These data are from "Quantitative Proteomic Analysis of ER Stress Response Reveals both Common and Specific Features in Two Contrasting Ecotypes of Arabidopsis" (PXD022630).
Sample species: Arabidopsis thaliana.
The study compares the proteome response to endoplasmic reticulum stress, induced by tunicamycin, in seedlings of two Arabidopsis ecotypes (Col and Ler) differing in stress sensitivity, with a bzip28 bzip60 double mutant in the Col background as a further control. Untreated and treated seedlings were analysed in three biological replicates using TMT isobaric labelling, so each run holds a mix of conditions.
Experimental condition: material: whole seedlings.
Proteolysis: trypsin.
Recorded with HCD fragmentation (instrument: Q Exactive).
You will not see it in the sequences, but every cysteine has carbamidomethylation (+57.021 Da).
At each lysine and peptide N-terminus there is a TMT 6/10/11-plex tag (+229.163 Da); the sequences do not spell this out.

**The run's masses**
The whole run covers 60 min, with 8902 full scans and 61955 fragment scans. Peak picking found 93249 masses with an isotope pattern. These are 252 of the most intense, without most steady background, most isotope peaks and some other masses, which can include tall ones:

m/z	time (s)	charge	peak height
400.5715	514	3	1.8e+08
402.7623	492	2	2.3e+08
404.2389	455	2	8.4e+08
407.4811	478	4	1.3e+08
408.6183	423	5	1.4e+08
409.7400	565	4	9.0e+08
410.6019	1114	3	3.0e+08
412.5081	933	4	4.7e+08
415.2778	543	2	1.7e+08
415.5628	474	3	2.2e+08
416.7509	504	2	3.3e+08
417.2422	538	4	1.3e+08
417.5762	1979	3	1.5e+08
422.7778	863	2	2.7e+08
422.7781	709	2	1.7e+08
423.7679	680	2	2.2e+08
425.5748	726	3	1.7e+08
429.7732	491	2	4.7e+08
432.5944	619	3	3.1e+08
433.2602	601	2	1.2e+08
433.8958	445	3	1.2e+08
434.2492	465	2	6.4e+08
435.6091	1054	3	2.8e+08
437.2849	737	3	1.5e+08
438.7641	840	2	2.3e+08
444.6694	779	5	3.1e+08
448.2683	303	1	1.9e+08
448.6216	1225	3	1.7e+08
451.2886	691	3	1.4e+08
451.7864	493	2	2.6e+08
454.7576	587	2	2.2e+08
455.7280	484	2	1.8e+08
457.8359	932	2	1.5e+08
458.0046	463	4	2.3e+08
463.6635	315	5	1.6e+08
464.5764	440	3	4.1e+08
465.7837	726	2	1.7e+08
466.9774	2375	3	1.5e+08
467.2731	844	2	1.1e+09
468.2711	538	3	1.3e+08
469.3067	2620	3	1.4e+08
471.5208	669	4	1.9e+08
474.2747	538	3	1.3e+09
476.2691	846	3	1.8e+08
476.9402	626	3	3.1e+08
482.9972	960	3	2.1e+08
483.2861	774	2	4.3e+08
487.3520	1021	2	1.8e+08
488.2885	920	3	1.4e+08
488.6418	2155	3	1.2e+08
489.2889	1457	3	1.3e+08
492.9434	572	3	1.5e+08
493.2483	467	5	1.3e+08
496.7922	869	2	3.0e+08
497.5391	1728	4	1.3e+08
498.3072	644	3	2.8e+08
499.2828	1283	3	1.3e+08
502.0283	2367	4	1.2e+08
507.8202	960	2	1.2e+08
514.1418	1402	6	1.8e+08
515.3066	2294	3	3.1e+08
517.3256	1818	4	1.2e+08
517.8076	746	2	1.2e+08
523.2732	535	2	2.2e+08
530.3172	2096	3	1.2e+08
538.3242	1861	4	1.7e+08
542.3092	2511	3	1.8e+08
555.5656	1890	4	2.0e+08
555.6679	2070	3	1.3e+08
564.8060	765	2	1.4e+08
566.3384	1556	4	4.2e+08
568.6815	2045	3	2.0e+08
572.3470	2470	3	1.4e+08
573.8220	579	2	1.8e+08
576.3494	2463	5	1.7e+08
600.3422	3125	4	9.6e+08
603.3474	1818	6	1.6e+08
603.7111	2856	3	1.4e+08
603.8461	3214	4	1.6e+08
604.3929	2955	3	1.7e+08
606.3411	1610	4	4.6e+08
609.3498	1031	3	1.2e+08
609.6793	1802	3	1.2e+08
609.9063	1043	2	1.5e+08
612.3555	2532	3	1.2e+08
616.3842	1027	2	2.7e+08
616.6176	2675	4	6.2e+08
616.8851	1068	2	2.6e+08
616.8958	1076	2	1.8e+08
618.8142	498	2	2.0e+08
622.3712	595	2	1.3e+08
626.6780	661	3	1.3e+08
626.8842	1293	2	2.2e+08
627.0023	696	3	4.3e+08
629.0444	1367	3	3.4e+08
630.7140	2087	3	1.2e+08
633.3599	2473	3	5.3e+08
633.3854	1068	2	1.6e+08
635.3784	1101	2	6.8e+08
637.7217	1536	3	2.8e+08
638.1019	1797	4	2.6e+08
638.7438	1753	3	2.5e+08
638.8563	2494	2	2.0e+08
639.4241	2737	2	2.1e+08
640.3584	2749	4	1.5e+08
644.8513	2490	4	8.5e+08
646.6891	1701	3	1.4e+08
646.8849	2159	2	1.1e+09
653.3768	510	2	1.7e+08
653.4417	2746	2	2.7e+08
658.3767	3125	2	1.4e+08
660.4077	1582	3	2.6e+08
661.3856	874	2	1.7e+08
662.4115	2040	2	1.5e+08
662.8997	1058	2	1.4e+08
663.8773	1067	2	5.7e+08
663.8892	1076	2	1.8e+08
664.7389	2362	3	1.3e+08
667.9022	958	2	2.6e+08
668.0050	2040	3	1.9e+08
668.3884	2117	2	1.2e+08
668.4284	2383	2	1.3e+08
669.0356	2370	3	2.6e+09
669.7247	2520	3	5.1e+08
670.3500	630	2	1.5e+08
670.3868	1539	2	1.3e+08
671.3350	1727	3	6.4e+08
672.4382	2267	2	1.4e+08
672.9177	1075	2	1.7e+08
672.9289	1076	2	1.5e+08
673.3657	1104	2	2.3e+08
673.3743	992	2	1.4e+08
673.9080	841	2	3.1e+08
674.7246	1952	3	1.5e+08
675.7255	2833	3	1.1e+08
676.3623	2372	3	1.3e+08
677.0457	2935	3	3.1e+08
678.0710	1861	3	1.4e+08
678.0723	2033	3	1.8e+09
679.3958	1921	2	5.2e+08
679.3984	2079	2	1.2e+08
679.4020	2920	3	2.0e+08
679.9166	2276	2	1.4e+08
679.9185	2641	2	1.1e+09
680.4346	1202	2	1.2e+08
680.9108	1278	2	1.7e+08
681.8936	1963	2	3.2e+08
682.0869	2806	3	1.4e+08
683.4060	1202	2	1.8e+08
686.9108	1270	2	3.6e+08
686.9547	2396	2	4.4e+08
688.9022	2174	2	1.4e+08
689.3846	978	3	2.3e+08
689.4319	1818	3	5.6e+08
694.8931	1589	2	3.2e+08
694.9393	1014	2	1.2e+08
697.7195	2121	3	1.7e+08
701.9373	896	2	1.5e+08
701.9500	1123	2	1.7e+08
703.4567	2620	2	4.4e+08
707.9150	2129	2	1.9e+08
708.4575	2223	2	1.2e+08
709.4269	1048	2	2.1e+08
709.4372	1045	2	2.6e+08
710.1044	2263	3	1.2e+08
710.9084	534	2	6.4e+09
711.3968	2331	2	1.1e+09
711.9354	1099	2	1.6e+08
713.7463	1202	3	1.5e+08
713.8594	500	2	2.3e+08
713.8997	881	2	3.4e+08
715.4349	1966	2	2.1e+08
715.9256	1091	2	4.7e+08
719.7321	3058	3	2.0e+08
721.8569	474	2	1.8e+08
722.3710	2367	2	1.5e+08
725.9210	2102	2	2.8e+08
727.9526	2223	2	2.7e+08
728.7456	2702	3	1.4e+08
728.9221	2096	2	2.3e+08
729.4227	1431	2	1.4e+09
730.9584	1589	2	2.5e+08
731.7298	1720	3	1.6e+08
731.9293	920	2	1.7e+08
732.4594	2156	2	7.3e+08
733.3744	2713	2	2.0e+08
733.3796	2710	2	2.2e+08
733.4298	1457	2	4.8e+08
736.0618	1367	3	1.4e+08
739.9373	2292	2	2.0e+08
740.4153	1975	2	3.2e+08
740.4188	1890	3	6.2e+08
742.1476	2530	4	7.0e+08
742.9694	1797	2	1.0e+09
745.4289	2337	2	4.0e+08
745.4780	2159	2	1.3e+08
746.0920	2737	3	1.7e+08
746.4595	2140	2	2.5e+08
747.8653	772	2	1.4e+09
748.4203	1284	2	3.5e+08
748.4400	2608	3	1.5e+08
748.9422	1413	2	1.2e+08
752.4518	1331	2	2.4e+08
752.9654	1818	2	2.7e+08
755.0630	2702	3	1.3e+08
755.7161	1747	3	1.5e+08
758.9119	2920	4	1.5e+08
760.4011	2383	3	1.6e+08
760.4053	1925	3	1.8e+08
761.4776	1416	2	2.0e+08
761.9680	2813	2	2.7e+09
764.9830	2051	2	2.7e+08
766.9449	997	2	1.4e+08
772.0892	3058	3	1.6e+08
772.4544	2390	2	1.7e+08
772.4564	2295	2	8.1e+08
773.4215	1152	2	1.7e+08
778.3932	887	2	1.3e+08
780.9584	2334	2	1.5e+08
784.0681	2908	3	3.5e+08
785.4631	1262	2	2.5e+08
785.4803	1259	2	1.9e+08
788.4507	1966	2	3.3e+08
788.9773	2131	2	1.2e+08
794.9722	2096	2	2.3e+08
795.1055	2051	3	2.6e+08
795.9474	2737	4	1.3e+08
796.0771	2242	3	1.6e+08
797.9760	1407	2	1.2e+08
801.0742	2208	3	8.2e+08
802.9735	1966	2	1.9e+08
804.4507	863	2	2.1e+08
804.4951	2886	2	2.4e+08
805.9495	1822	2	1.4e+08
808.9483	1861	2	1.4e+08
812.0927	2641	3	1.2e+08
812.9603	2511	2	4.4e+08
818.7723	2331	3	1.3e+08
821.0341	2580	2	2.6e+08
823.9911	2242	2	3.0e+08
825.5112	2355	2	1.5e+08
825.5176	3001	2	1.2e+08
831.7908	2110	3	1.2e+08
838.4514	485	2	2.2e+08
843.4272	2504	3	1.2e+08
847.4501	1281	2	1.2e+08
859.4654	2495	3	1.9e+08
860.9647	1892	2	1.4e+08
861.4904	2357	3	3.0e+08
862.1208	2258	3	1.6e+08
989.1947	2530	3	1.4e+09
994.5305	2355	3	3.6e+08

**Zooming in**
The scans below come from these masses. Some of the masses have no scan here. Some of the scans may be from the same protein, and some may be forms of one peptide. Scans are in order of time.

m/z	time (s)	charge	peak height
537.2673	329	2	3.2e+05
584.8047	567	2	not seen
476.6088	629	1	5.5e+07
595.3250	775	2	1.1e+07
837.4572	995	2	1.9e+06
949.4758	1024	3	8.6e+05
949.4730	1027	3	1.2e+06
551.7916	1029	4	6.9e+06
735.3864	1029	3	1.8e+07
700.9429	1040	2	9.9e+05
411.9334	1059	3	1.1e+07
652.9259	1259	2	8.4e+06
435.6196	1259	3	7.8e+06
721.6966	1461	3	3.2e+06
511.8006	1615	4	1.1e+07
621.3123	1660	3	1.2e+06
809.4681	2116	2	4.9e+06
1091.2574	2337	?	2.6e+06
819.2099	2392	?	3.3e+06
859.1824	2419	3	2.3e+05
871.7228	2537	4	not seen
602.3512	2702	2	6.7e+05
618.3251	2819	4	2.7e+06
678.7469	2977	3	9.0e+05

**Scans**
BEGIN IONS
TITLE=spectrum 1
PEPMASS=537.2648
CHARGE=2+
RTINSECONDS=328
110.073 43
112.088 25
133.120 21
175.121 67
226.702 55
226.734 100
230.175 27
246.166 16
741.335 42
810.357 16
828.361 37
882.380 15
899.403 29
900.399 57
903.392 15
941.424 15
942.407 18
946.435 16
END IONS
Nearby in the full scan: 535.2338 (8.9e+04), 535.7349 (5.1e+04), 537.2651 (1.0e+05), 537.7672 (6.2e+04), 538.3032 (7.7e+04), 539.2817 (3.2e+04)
Call: unknown

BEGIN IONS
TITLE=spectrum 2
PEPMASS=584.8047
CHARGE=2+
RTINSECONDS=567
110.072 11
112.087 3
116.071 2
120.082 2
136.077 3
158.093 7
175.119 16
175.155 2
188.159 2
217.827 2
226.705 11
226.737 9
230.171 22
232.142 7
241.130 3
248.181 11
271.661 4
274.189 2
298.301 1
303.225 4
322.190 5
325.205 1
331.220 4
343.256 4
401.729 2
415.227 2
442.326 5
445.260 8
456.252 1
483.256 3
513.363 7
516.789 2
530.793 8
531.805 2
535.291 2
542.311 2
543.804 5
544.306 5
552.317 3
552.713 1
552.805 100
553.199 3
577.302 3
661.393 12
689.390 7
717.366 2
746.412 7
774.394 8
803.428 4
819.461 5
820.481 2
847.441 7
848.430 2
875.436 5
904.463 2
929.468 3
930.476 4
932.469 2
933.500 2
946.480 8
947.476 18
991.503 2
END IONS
Call: TGGPFGTM[Oxidation]R (0.90)
Ions assigned: 112.087 imm(R-NH3), 120.082 imm(F), 158.093 y1-NH3, 175.119 y1, 230.171 tag ion, 303.225 a1, 331.220 b1, 445.260 b3, 542.311 b4, 552.805 precursor-CH4SO²⁺, 661.393 a5, 689.390 b5, 717.366 y7-CH4SO, 746.412 b6, 774.394 y8-CH4SO, 819.461 a7, 847.441 b7, 848.430 b7+i

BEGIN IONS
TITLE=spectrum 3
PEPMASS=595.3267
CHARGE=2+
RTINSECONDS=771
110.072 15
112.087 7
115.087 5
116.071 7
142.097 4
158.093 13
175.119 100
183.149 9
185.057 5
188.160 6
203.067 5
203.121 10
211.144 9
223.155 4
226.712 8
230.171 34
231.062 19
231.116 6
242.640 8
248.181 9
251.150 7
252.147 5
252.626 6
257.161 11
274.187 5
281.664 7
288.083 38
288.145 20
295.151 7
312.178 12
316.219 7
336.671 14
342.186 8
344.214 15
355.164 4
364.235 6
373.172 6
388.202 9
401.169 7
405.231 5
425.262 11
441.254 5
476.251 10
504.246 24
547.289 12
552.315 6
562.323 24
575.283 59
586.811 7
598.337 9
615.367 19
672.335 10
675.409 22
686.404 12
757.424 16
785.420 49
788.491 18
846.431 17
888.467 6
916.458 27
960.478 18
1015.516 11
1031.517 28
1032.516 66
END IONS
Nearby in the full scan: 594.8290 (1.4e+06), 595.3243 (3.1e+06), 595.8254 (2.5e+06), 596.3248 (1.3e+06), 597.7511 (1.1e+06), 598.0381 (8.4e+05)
Call: NCAPIMVR (0.99)
Ions assigned: 112.087 imm(R-NH3), 158.093 y1-NH3, 175.119 y1, 183.149 internal-PI-CO, 203.121 internal-MV-CO, 211.144 internal-PI, 230.171 tag ion, 231.116 internal-MV, 251.150 y4-NH3²⁺, 257.161 y2-NH3, 274.187 y2, 316.219 a1, 342.186 internal-PIM, 344.214 b1, 388.202 y3-NH3, 405.231 y3, 441.254 internal-PIMV, 476.251 a2, 504.246 b2, 547.289 a3, 575.283 b3, 586.811 precursor-NH3²⁺, 598.337 y5-NH3, 615.367 y5, 672.335 b4, 686.404 y6, 757.424 a5, 785.420 b5, 846.431 y7, 888.467 a6, 916.458 b6

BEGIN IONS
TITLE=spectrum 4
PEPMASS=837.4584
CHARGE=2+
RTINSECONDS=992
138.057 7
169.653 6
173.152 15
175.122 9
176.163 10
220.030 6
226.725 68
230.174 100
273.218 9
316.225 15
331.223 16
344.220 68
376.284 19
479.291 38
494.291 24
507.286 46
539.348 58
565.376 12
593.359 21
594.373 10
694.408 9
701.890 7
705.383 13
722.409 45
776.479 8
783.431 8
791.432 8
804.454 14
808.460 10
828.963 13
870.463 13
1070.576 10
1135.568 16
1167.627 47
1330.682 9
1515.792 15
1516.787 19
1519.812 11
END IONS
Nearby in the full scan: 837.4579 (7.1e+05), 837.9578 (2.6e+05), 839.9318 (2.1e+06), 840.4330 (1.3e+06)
Call: NYPTVSEDYK (0.99)
Ions assigned: 230.174 tag ion, 316.225 a1, 344.220 b1, 376.284 y1, 479.291 a2, 507.286 b2, 539.348 y2, 705.383 b4, 783.431 y4, 804.454 b5, 870.463 y5, 1070.576 y7, 1135.568 b8, 1167.627 y8, 1330.682 y9

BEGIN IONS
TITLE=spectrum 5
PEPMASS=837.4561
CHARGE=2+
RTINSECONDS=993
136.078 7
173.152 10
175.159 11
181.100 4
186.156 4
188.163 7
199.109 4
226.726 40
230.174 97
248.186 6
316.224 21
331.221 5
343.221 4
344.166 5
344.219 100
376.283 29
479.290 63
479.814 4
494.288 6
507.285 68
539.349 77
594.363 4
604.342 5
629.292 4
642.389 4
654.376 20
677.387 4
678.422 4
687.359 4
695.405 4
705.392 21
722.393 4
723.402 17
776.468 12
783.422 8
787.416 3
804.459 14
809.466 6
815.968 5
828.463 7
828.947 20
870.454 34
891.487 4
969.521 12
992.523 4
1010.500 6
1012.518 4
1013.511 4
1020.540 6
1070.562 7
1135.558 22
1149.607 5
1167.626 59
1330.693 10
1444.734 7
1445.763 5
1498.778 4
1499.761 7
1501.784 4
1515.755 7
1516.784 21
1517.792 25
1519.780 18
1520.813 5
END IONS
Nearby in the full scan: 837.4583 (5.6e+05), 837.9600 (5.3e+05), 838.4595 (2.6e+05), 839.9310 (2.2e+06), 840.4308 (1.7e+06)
Same precursor as scan 4 and at about the same time. Shared peaks include scan 4's b8, y1, y2, y4, y5, y7, y8 and y9.
Call: NYPTVSEDYK (0.99)
Ions assigned: 136.078 imm(Y), 181.100 internal-PT-H2O, 199.109 internal-PT, 230.174 tag ion, 316.224 a1, 344.219 b1, 376.283 y1, 479.290 a2, 507.285 b2, 539.349 y2, 604.342 b3, 629.292 internal-PTVSED, 654.376 y3, 677.387 a4, 705.392 b4, 776.468 a5, 783.422 y4, 804.459 b5, 828.463 precursor-H2O²⁺, 828.947 precursor-NH3²⁺, 870.454 y5, 891.487 b6, 969.521 y6, 1020.540 b7, 1070.562 y7, 1135.558 b8, 1149.607 y8-H2O, 1167.626 y8, 1330.693 y9

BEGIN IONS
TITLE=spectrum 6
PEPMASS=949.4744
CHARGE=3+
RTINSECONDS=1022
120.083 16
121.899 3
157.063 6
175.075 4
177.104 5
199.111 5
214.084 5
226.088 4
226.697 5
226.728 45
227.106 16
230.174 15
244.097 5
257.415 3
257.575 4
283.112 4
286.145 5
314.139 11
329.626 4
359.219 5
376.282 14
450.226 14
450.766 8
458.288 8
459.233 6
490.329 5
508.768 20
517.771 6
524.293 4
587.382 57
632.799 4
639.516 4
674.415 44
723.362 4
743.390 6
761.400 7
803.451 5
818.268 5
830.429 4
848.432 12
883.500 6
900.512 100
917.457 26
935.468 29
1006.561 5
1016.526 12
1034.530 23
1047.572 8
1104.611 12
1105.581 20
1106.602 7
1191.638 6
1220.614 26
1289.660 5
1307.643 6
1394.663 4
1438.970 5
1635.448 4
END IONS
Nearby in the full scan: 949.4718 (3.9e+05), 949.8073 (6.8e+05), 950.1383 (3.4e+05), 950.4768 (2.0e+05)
Call: EVESSSSVADSSSSSSGFPESPNK (0.99)
Ions assigned: 120.083 imm(F), 157.063 internal-SS-H2O, 175.075 internal-SS, 199.111 internal-PE-CO, 227.106 internal-PE, 230.174 tag ion, 286.145 internal-VAD, 314.139 internal-PES, 359.219 b1, 376.282 y1, 450.766 y6²⁺, 458.288 b2, 490.329 y2, 524.293 y7²⁺, 587.382 y3, 674.415 y4, 743.390 b5-H2O, 761.400 b5, 803.451 y5, 830.429 b6-H2O, 848.432 b6, 883.500 y6-NH3, 900.512 y6, 917.457 b7-H2O, 935.468 b7, 1016.526 b8-H2O, 1034.530 b8, 1047.572 y7, 1104.611 y8, 1105.581 b9, 1106.602 b9+i, 1191.638 y9, 1220.614 b10, 1307.643 b11, 1394.663 b12

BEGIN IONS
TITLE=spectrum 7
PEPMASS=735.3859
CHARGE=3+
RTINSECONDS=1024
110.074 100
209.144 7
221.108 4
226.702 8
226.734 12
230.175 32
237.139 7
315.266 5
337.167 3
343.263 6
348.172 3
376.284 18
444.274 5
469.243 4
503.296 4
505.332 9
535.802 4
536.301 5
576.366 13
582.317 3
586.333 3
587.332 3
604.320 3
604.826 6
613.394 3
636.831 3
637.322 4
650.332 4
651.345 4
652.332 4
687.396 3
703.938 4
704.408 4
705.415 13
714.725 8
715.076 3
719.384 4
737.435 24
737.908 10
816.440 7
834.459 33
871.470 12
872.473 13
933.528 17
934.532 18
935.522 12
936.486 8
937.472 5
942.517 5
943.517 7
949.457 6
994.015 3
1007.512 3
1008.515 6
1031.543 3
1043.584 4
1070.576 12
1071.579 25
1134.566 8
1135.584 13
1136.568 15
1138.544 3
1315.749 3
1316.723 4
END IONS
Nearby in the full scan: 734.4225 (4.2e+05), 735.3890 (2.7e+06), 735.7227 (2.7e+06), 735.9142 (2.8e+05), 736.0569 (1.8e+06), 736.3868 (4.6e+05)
Call: ICM[Oxidation]LGDAQHVEEAEK (0.99)
Ions assigned: 110.074 imm(H), 209.144 internal-HV-CO, 230.175 tag ion, 237.139 internal-HV, 315.266 a1, 337.167 internal-AQH, 343.263 b1, 376.284 y1, 503.296 b2, 505.332 y2, 535.802 y7²⁺, 536.301 y7²⁺+i, 576.366 y3, 586.333 b3-CH4SO, 650.332 b3, 687.396 y4-H2O, 705.415 y4, 816.440 y5-H2O, 834.459 y5, 871.470 b6-CH4SO, 933.528 y6, 934.532 y6+i, 935.522 y6+2i, 942.517 b7-CH4SO, 1070.576 y7, 1134.566 b8

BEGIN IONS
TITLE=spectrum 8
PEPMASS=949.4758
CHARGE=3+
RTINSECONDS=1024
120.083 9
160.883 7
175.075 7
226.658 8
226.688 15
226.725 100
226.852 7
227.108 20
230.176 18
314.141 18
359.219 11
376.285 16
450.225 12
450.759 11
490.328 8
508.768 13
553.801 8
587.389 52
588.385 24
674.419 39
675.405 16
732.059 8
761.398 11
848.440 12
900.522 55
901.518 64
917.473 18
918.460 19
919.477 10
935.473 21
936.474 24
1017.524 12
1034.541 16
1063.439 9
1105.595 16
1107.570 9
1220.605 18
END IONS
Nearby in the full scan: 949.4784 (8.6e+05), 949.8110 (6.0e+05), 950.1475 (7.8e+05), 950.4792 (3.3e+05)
The same precursor as scan 6 and at about the same time. The peaks in common include that scan's b9, b10, y1, y2, y3, y4, y6 and y6²⁺.
Call: EVESSSSVADSSSSSSGFPESPNK (0.99)
Ions assigned: 120.083 imm(F), 175.075 internal-SS, 227.108 internal-PE, 230.176 tag ion, 314.141 internal-PES, 359.219 b1, 376.285 y1, 450.759 y6²⁺, 490.328 y2, 587.389 y3, 588.385 y3+i, 674.419 y4, 761.398 b5, 848.440 b6, 900.522 y6, 917.473 b7-H2O, 935.473 b7, 936.474 b7+i, 1034.541 b8, 1105.595 b9, 1220.605 b10

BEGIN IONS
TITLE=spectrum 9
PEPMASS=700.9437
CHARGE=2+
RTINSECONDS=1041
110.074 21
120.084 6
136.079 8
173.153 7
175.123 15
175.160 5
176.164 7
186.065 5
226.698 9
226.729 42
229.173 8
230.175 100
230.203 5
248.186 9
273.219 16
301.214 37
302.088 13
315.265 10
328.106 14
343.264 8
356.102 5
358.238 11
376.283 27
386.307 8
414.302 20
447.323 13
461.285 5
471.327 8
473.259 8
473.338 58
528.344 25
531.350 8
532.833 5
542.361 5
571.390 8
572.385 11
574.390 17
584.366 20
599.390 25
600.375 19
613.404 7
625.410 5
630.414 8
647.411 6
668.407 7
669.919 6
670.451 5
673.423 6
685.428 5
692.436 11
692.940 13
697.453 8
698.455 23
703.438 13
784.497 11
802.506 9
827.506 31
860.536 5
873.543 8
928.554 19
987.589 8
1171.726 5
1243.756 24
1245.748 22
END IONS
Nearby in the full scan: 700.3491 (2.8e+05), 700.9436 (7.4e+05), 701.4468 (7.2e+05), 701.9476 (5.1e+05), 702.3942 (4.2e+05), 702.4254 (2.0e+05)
Call: ALNAVETPK (0.99)
Ions assigned: 230.175 tag ion, 273.219 a1, 301.214 b1, 376.283 y1, 386.307 a2, 414.302 b2, 473.338 y2, 528.344 b3, 571.390 a4, 574.390 y3, 599.390 b4, 670.451 a5, 685.428 y4-H2O, 692.436 precursor-NH3²⁺, 692.940 precursor-NH3²⁺+i, 698.455 b5, 703.438 y4, 784.497 y5-H2O, 802.506 y5, 827.506 b6, 873.543 y6, 928.554 b7, 987.589 y7

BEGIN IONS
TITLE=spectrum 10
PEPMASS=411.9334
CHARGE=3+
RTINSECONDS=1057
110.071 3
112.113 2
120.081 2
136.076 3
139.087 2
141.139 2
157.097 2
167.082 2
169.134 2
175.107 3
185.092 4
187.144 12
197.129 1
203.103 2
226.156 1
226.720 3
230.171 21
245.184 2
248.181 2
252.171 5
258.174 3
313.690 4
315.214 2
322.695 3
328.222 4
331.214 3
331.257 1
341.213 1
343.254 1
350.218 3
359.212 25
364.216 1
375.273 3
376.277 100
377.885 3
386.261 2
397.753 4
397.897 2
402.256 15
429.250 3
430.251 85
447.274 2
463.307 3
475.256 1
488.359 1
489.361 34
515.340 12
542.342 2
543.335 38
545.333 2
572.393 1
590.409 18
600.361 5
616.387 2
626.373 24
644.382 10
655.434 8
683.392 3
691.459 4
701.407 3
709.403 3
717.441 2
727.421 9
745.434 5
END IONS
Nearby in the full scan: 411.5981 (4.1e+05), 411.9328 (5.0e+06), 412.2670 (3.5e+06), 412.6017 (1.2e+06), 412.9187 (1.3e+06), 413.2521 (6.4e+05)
Call: EAITTIK (0.90)
Ions assigned: 175.107 internal-TT-CO, 185.092 internal-TT-H2O, 203.103 internal-TT, 230.171 tag ion, 245.184 y2²⁺, 359.212 b1, 376.277 y1, 402.256 a2, 430.251 b2, 489.361 y2, 515.340 a3, 543.335 b3, 572.393 y3-H2O, 590.409 y3, 616.387 a4, 626.373 b4-H2O, 644.382 b4, 691.459 y4, 717.441 a5, 727.421 b5-H2O, 745.434 b5

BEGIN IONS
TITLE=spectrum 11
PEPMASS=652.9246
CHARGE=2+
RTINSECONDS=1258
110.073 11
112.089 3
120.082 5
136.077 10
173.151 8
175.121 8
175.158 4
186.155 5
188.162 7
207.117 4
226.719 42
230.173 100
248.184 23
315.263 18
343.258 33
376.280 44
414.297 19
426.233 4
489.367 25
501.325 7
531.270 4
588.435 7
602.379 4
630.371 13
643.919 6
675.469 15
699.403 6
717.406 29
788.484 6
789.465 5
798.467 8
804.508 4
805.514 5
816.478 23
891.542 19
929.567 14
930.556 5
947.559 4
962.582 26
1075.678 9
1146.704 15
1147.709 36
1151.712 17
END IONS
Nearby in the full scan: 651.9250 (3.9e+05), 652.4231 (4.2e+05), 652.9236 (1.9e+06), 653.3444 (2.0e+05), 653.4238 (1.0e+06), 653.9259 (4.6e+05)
Call: LASESVIK (0.99)
Ions assigned: 230.173 tag ion, 315.263 a1, 343.258 b1, 376.280 y1, 414.297 b2, 489.367 y2, 501.325 b3, 588.435 y3, 602.379 a4, 630.371 b4, 643.919 precursor-H2O²⁺, 675.469 y4, 699.403 b5-H2O, 717.406 b5, 788.484 a6, 798.467 b6-H2O, 804.508 y5, 816.478 b6, 891.542 y6, 929.567 b7, 930.556 b7+i, 962.582 y7

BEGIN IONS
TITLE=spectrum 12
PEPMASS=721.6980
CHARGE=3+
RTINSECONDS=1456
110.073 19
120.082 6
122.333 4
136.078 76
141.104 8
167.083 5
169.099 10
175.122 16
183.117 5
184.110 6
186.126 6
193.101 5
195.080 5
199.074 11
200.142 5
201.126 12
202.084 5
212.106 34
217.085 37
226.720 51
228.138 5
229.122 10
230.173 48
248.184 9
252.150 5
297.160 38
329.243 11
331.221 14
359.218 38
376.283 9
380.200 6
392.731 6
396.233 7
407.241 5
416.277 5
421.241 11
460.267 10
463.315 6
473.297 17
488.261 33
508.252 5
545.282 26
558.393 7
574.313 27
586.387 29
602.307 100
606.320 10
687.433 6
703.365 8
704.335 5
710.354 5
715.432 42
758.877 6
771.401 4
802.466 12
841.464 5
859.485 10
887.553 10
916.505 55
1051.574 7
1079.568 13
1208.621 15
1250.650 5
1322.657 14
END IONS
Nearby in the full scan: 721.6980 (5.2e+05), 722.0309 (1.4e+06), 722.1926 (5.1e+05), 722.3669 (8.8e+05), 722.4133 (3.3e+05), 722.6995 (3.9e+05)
Call: VSGLESGGYENPNPAQVES (0.99)
Ions assigned: 136.078 imm(Y), 202.084 internal-SGG, 217.085 y2-H2O, 230.173 tag ion, 297.160 internal-PAQ, 329.243 b1, 380.200 internal-PNPA, 396.233 internal-PAQV, 416.277 b2, 473.297 b3, 508.252 internal-PNPAQ, 558.393 a4, 586.387 b4, 687.433 a5, 715.432 b5, 802.466 b6, 841.464 b7-H2O, 859.485 b7, 916.505 b8, 1051.574 a9, 1079.568 b9, 1208.621 b10, 1322.657 b11

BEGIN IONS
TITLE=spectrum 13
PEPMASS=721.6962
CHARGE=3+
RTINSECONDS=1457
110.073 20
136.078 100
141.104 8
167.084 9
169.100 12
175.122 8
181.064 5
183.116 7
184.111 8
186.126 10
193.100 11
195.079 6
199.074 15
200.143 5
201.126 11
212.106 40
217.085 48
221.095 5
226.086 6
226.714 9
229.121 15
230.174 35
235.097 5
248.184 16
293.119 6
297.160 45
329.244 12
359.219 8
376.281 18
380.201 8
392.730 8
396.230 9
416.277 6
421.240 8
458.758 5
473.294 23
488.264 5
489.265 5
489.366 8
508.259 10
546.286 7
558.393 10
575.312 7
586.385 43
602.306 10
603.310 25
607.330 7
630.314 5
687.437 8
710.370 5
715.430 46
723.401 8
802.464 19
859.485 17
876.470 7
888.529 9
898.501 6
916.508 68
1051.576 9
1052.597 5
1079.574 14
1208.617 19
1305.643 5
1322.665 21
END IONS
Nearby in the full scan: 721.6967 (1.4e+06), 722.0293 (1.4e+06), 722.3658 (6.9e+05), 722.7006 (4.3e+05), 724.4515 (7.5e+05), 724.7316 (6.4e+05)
The same precursor as scan 12 and at about the same time. The peaks in common include scan 12's b4, b5, b6, b7, b8, b9, b10 and b11.
Call: VSGLESGGYENPNPAQVES (0.99)
Ions assigned: 136.078 imm(Y), 141.104 internal-PA-CO, 169.100 internal-PA, 184.111 internal-NP-CO, 193.100 internal-GY-CO, 201.126 internal-VE-CO, 212.106 internal-NP, 217.085 y2-H2O, 221.095 internal-GY, 229.121 internal-VE, 230.174 tag ion, 235.097 y2, 293.119 internal-YE, 297.160 internal-PAQ, 329.244 b1, 380.201 internal-PNPA, 396.230 internal-PAQV, 416.277 b2, 508.259 internal-PNPAQ, 558.393 a4, 586.385 b4, 607.330 internal-PNPAQV, 630.314 y6, 687.437 a5, 715.430 b5, 802.464 b6, 859.485 b7, 898.501 b8-H2O, 916.508 b8, 1051.576 a9, 1052.597 a9+i, 1079.574 b9, 1208.617 b10, 1305.643 b11-NH3, 1322.665 b11

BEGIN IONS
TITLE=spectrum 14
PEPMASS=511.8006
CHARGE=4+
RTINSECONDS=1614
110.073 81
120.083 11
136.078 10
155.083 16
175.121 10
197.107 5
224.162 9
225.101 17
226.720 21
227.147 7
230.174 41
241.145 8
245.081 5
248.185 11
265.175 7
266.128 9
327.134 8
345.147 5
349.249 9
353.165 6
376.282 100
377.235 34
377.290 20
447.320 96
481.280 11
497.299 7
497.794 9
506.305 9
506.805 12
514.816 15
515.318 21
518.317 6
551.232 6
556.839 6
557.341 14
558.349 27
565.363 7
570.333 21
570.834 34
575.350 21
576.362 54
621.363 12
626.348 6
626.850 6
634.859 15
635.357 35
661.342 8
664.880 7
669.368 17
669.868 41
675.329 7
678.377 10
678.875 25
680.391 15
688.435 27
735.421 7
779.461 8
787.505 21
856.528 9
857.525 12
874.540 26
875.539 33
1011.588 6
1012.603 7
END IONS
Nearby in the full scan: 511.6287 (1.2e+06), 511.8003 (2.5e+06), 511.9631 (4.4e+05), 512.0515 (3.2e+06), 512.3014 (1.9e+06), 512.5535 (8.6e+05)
Call: FPTLVSHQESLEAK (0.99)
Ions assigned: 110.073 imm(H), 120.083 imm(F), 197.107 internal-SH-CO, 224.162 y2²⁺, 225.101 internal-SH, 230.174 tag ion, 266.128 internal-HQ, 327.134 internal-QES-H2O, 345.147 internal-QES, 349.249 a1, 353.165 internal-SHQ, 376.282 y1, 377.290 y1+i, 447.320 y2, 497.299 b7-H2O²⁺, 506.305 b7²⁺, 557.341 b3-H2O, 558.349 y3-H2O, 570.333 b8²⁺, 575.350 b3, 576.362 y3, 626.348 b9-NH3²⁺, 626.850 b9-NH3²⁺+i, 634.859 b9²⁺, 635.357 internal-PTLVSH, 669.368 b10-H2O²⁺, 669.868 b10-NH3²⁺, 678.377 b10²⁺, 678.875 y10²⁺, 688.435 b4, 735.421 y11²⁺, 787.505 b5, 856.528 b6-H2O, 874.540 b6, 1011.588 b7, 1012.603 b7+i

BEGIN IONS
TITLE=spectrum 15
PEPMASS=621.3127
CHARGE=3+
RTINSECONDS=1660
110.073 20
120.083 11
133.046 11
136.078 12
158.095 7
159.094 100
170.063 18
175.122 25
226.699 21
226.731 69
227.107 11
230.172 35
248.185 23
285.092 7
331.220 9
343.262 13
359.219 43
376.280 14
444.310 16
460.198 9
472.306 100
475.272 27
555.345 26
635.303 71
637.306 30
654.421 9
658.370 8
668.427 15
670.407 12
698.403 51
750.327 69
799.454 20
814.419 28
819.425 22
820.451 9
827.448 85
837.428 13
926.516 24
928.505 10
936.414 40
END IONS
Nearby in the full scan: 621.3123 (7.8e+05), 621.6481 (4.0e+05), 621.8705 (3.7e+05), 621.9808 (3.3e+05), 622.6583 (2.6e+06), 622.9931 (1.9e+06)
Call: EIPEEVWDCGSGVR (0.99)
Ions assigned: 133.046 imm(C(cam)), 158.095 y1-NH3, 159.094 imm(W), 175.122 y1, 227.107 internal-PE, 230.172 tag ion, 359.219 b1, 444.310 a2, 460.198 y8-NH3²⁺, 472.306 b2, 475.272 y5, 635.303 y6, 670.407 a4, 698.403 b4, 750.327 y7, 799.454 a5, 827.448 b5, 926.516 b6, 936.414 y8

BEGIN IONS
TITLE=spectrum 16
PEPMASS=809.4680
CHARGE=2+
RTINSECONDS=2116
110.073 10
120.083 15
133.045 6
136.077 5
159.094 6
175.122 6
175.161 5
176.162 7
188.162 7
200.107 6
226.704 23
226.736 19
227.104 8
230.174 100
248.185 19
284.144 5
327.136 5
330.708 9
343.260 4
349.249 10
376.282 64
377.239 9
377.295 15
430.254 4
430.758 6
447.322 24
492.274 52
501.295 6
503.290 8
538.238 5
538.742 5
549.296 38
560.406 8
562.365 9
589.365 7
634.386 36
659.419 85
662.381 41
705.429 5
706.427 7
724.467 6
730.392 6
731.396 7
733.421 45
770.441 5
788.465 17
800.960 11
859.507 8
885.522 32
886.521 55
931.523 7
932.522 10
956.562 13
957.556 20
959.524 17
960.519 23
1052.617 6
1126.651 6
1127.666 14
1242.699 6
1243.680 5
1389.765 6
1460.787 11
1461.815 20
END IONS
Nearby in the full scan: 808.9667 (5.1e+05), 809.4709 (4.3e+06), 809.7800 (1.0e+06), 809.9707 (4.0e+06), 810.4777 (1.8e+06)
Call: FDGIAPEPWK (0.99)
Ions assigned: 120.083 imm(F), 159.094 imm(W), 227.104 internal-PE, 230.174 tag ion, 284.144 internal-PW, 349.249 a1, 376.282 y1, 492.274 b2, 549.296 b3, 562.365 y2, 634.386 a4, 659.419 y3, 662.381 b4, 705.429 a5, 733.421 b5, 788.465 y4, 800.960 precursor-NH3²⁺, 885.522 y5, 931.523 a7, 956.562 y6, 959.524 b7, 1052.617 y7-NH3

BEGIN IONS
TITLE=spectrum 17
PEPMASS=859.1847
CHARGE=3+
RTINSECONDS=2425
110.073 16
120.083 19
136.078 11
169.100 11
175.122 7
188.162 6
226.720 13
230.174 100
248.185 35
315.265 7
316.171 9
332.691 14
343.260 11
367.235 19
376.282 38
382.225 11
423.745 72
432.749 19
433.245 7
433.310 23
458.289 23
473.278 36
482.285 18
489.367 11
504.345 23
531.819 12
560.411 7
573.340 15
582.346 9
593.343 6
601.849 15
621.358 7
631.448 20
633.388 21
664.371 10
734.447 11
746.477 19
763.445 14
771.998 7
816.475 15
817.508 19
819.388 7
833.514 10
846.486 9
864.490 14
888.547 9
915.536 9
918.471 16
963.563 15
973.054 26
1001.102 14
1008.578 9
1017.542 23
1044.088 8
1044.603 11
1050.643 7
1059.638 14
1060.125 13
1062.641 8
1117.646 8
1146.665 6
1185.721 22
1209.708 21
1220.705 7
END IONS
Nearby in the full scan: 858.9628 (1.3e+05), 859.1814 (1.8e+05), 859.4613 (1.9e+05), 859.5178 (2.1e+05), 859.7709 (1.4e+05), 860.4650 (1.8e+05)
Call: LDYLVSSRPTAVNLADAALK (0.99)
Ions assigned: 136.078 imm(Y), 230.174 tag ion, 315.265 a1, 343.260 b1, 376.282 y1, 458.289 b2, 489.367 y2, 560.411 y3, 573.340 b8-H2O²⁺, 582.346 b8²⁺, 621.358 b3, 631.448 y4, 734.447 b4, 746.477 y5, 817.508 y6, 833.514 b5, 915.536 b15²⁺, 973.054 b16²⁺, 1008.578 b17²⁺, 1044.088 b18²⁺, 1044.603 b18²⁺+i, 1059.638 y18²⁺, 1060.125 y18²⁺+i, 1146.665 b8-NH3
Likely co-fragmented peptide: HPEAVTVVTGIVGCAGLKPTVAAIEAGK, charge 4, m/z 859.01; its peaks: 433.310 y2, 504.345 y3, 593.343 b3, 633.388 y4, 664.371 b4, 763.445 b5, 864.490 b6, 888.547 y7, 963.563 b7, 1062.641 b8, 1185.721 y10, 1220.705 b10

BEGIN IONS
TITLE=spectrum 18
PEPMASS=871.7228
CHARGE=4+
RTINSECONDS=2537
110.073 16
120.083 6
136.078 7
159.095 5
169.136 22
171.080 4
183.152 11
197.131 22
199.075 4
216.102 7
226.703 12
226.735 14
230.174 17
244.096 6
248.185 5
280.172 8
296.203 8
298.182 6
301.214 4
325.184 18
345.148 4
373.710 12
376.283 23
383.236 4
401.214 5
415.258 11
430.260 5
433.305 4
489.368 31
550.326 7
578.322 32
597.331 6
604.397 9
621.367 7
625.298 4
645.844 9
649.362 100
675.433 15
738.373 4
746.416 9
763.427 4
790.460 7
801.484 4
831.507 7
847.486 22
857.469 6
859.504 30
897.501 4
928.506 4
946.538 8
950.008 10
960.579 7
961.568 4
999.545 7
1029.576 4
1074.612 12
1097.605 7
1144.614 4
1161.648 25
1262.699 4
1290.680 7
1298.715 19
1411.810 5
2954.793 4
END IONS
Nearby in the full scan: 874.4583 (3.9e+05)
Call: ANYAPISTNEPVVSVDWLHSNLGDADIK (0.99)
Ions assigned: 110.073 imm(H), 136.078 imm(Y), 159.095 imm(W), 169.136 internal-PV-CO, 197.131 internal-PV, 216.102 internal-TN, 230.174 tag ion, 244.096 internal-NE, 280.172 internal-PIS-H2O, 296.203 internal-PVV, 298.182 internal-PIS, 301.214 b1, 345.148 internal-TNE, 376.283 y1, 383.236 internal-PVVS, 401.214 internal-VSVD, 415.258 b2, 489.368 y2, 550.326 a3, 578.322 b3, 597.331 internal-PVVSVD, 604.397 y3, 621.367 a4, 649.362 b4, 675.433 y4, 746.416 b5, 790.460 y5, 831.507 a6, 847.486 y6, 859.504 b6, 897.501 y14-H2O²⁺, 946.538 b7, 950.008 y15²⁺, 960.579 y7, 961.568 y7+i, 999.545 y16²⁺, 1029.576 b8-H2O, 1074.612 y8, 1097.605 y18²⁺, 1144.614 b9-NH3, 1161.648 b9, 1290.680 b10, 1298.715 y10, 1411.810 y11

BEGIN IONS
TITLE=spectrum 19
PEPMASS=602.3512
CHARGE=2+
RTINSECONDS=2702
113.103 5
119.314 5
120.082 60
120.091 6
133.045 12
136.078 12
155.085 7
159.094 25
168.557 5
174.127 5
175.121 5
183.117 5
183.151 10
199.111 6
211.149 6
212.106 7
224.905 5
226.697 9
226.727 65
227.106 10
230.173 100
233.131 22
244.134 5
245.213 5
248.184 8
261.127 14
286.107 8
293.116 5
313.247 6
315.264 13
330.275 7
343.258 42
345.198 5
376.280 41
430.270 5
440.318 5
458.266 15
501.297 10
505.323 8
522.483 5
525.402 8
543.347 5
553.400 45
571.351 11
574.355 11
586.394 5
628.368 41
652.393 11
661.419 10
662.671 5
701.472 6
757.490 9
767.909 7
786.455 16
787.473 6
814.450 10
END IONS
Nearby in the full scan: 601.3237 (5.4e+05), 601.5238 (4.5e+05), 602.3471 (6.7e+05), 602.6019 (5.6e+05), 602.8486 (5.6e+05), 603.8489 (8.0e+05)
Call: no confident match

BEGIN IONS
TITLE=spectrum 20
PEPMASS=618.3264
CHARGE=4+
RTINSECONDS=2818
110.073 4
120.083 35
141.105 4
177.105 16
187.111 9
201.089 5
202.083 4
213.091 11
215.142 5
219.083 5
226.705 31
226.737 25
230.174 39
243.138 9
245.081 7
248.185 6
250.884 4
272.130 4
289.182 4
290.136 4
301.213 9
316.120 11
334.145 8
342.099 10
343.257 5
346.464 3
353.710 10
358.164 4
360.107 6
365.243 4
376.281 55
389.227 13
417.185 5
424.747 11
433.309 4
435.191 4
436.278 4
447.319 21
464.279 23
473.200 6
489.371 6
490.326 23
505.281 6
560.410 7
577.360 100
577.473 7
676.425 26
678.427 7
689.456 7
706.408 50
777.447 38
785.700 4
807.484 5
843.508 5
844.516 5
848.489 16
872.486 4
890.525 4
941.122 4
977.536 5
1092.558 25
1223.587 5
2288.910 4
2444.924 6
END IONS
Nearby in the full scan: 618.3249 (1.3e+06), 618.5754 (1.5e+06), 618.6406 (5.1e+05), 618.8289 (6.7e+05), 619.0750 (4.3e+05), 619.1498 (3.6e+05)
Call: AYIEAAEDMLEDDVVSNK (0.99)
Ions assigned: 187.111 internal-VS, 201.089 internal-EA, 202.083 internal-SN, 215.142 internal-IE-CO, 230.174 tag ion, 243.138 internal-IE, 245.081 internal-ED, 272.130 internal-EAA, 289.182 y3²⁺, 301.213 b1, 316.120 internal-AED, 342.099 internal-EDD-H2O, 358.164 internal-LED, 360.107 internal-EDD, 376.281 y1, 436.278 a2, 464.279 b2, 473.200 internal-LEDD, 490.326 y2, 577.360 b3, 676.425 y4, 706.408 b4, 777.447 b5, 848.489 b6, 890.525 y6, 977.536 b7, 1092.558 b8, 1223.587 b9

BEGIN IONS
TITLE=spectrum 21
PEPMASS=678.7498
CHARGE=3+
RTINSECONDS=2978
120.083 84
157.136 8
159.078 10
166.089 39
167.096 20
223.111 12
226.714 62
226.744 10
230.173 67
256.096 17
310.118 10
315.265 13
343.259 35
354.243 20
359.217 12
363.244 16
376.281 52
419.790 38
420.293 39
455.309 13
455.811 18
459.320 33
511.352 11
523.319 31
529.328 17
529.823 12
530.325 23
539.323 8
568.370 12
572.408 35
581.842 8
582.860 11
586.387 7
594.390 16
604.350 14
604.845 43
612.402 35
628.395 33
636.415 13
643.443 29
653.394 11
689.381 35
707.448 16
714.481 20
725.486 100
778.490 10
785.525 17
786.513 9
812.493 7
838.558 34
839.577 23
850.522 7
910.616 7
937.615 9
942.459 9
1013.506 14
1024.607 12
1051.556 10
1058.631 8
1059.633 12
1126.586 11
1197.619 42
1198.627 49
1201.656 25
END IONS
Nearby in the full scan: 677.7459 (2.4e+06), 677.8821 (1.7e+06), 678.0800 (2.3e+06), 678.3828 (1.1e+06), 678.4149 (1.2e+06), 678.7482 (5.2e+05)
Call: IPATLIADSAAAALM[Oxidation]K via the M+3 peak (0.99)
Ions assigned: 230.173 tag ion, 315.265 a1, 343.259 b1, 376.281 y1, 459.320 y2-CH4SO, 511.352 b3, 523.319 y2, 572.408 y3-CH4SO, 594.390 b4-H2O, 612.402 b4, 643.443 y4-CH4SO, 707.448 y4, 714.481 y5-CH4SO, 725.486 b5, 785.525 y6-CH4SO, 1058.631 y9-CH4SO, 1059.633 y9-CH4SO+i

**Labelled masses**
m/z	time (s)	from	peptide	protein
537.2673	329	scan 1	no label	-
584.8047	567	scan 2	TGGPFGTM[Oxidation]R	APX1
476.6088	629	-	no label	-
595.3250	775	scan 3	NCAPIMVR	APX1
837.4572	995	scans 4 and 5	NYPTVSEDYK	APX1
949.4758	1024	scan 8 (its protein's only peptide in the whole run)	EVESSSSVADSSSSSSGFPESPNK	Thioredoxin-like protein HCF164, chloroplastic (A0A178V430) (rests on one peptide)
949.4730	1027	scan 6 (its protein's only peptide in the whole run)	EVESSSSVADSSSSSSGFPESPNK	Thioredoxin-like protein HCF164, chloroplastic (A0A178V430) (rests on one peptide)
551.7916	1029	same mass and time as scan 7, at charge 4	ICM[Oxidation]LGDAQHVEEAEK	RPL10AB (or a close relative)
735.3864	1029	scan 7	ICM[Oxidation]LGDAQHVEEAEK	RPL10AB (or a close relative)
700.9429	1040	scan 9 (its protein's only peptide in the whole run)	ALNAVETPK	S5 DRBM domain-containing protein (A0A178WD24) (rests on one peptide)
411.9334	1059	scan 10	EAITTIK	RPL10AB
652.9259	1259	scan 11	LASESVIK	RPL10AB (or a close relative)
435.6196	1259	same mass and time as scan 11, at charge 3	LASESVIK	RPL10AB (or a close relative)
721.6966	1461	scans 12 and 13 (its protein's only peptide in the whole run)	VSGLESGGYENPNPAQVES	MLP3.2 (rests on one peptide)
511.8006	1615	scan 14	FPTLVSHQESLEAK	RPL10AB
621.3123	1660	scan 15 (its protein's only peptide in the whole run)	EIPEEVWDCGSGVR	At2g30105 (rests on one peptide)
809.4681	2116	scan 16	FDGIAPEPWK	STR2
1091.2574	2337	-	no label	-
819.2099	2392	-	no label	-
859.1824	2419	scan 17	LDYLVSSRPTAVNLADAALK	Methylthioribose-1-phosphate isomerase (A0A178VTR7)
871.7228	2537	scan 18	ANYAPISTNEPVVSVDWLHSNLGDADIK	STR2
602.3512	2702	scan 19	no label	-
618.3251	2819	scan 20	AYIEAAEDMLEDDVVSNK	Methylthioribose-1-phosphate isomerase (A0A178VTR7)
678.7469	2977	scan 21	IPATLIADSAAAALM[Oxidation]K via the M+3 peak	Methylthioribose-1-phosphate isomerase (A0A178VTR7)

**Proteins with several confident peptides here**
- Scans 2, 3, 4 and 5: 3 peptides of L-ascorbate peroxidase 1, cytosolic (APX1, Q05431). These scans cover residues 4-13, 31-38 and 53-61 of its 250 residues.
- Scans 7, 10, 11 and 14: 4 peptides of Large ribosomal subunit protein uL1y (RPL10AB, P59230). These scans cover residues 11-17, 64-78, 110-117 and 133-146 of its 216 residues. 2 of the peptides could also come from a close relative.
- Scans 16 and 18: 2 peptides of Thiosulfate/3-mercaptopyruvate sulfurtransferase 2 (STR2, Q24JL3). These scans cover residues 34-61 and 239-248 of its 342 residues.
- Scans 17, 20 and 21: 3 peptides of Methylthioribose-1-phosphate isomerase (AXX17_At2g04890, A0A178VTR7). These scans cover residues 90-109, 130-147 and 226-241 of its 374 residues.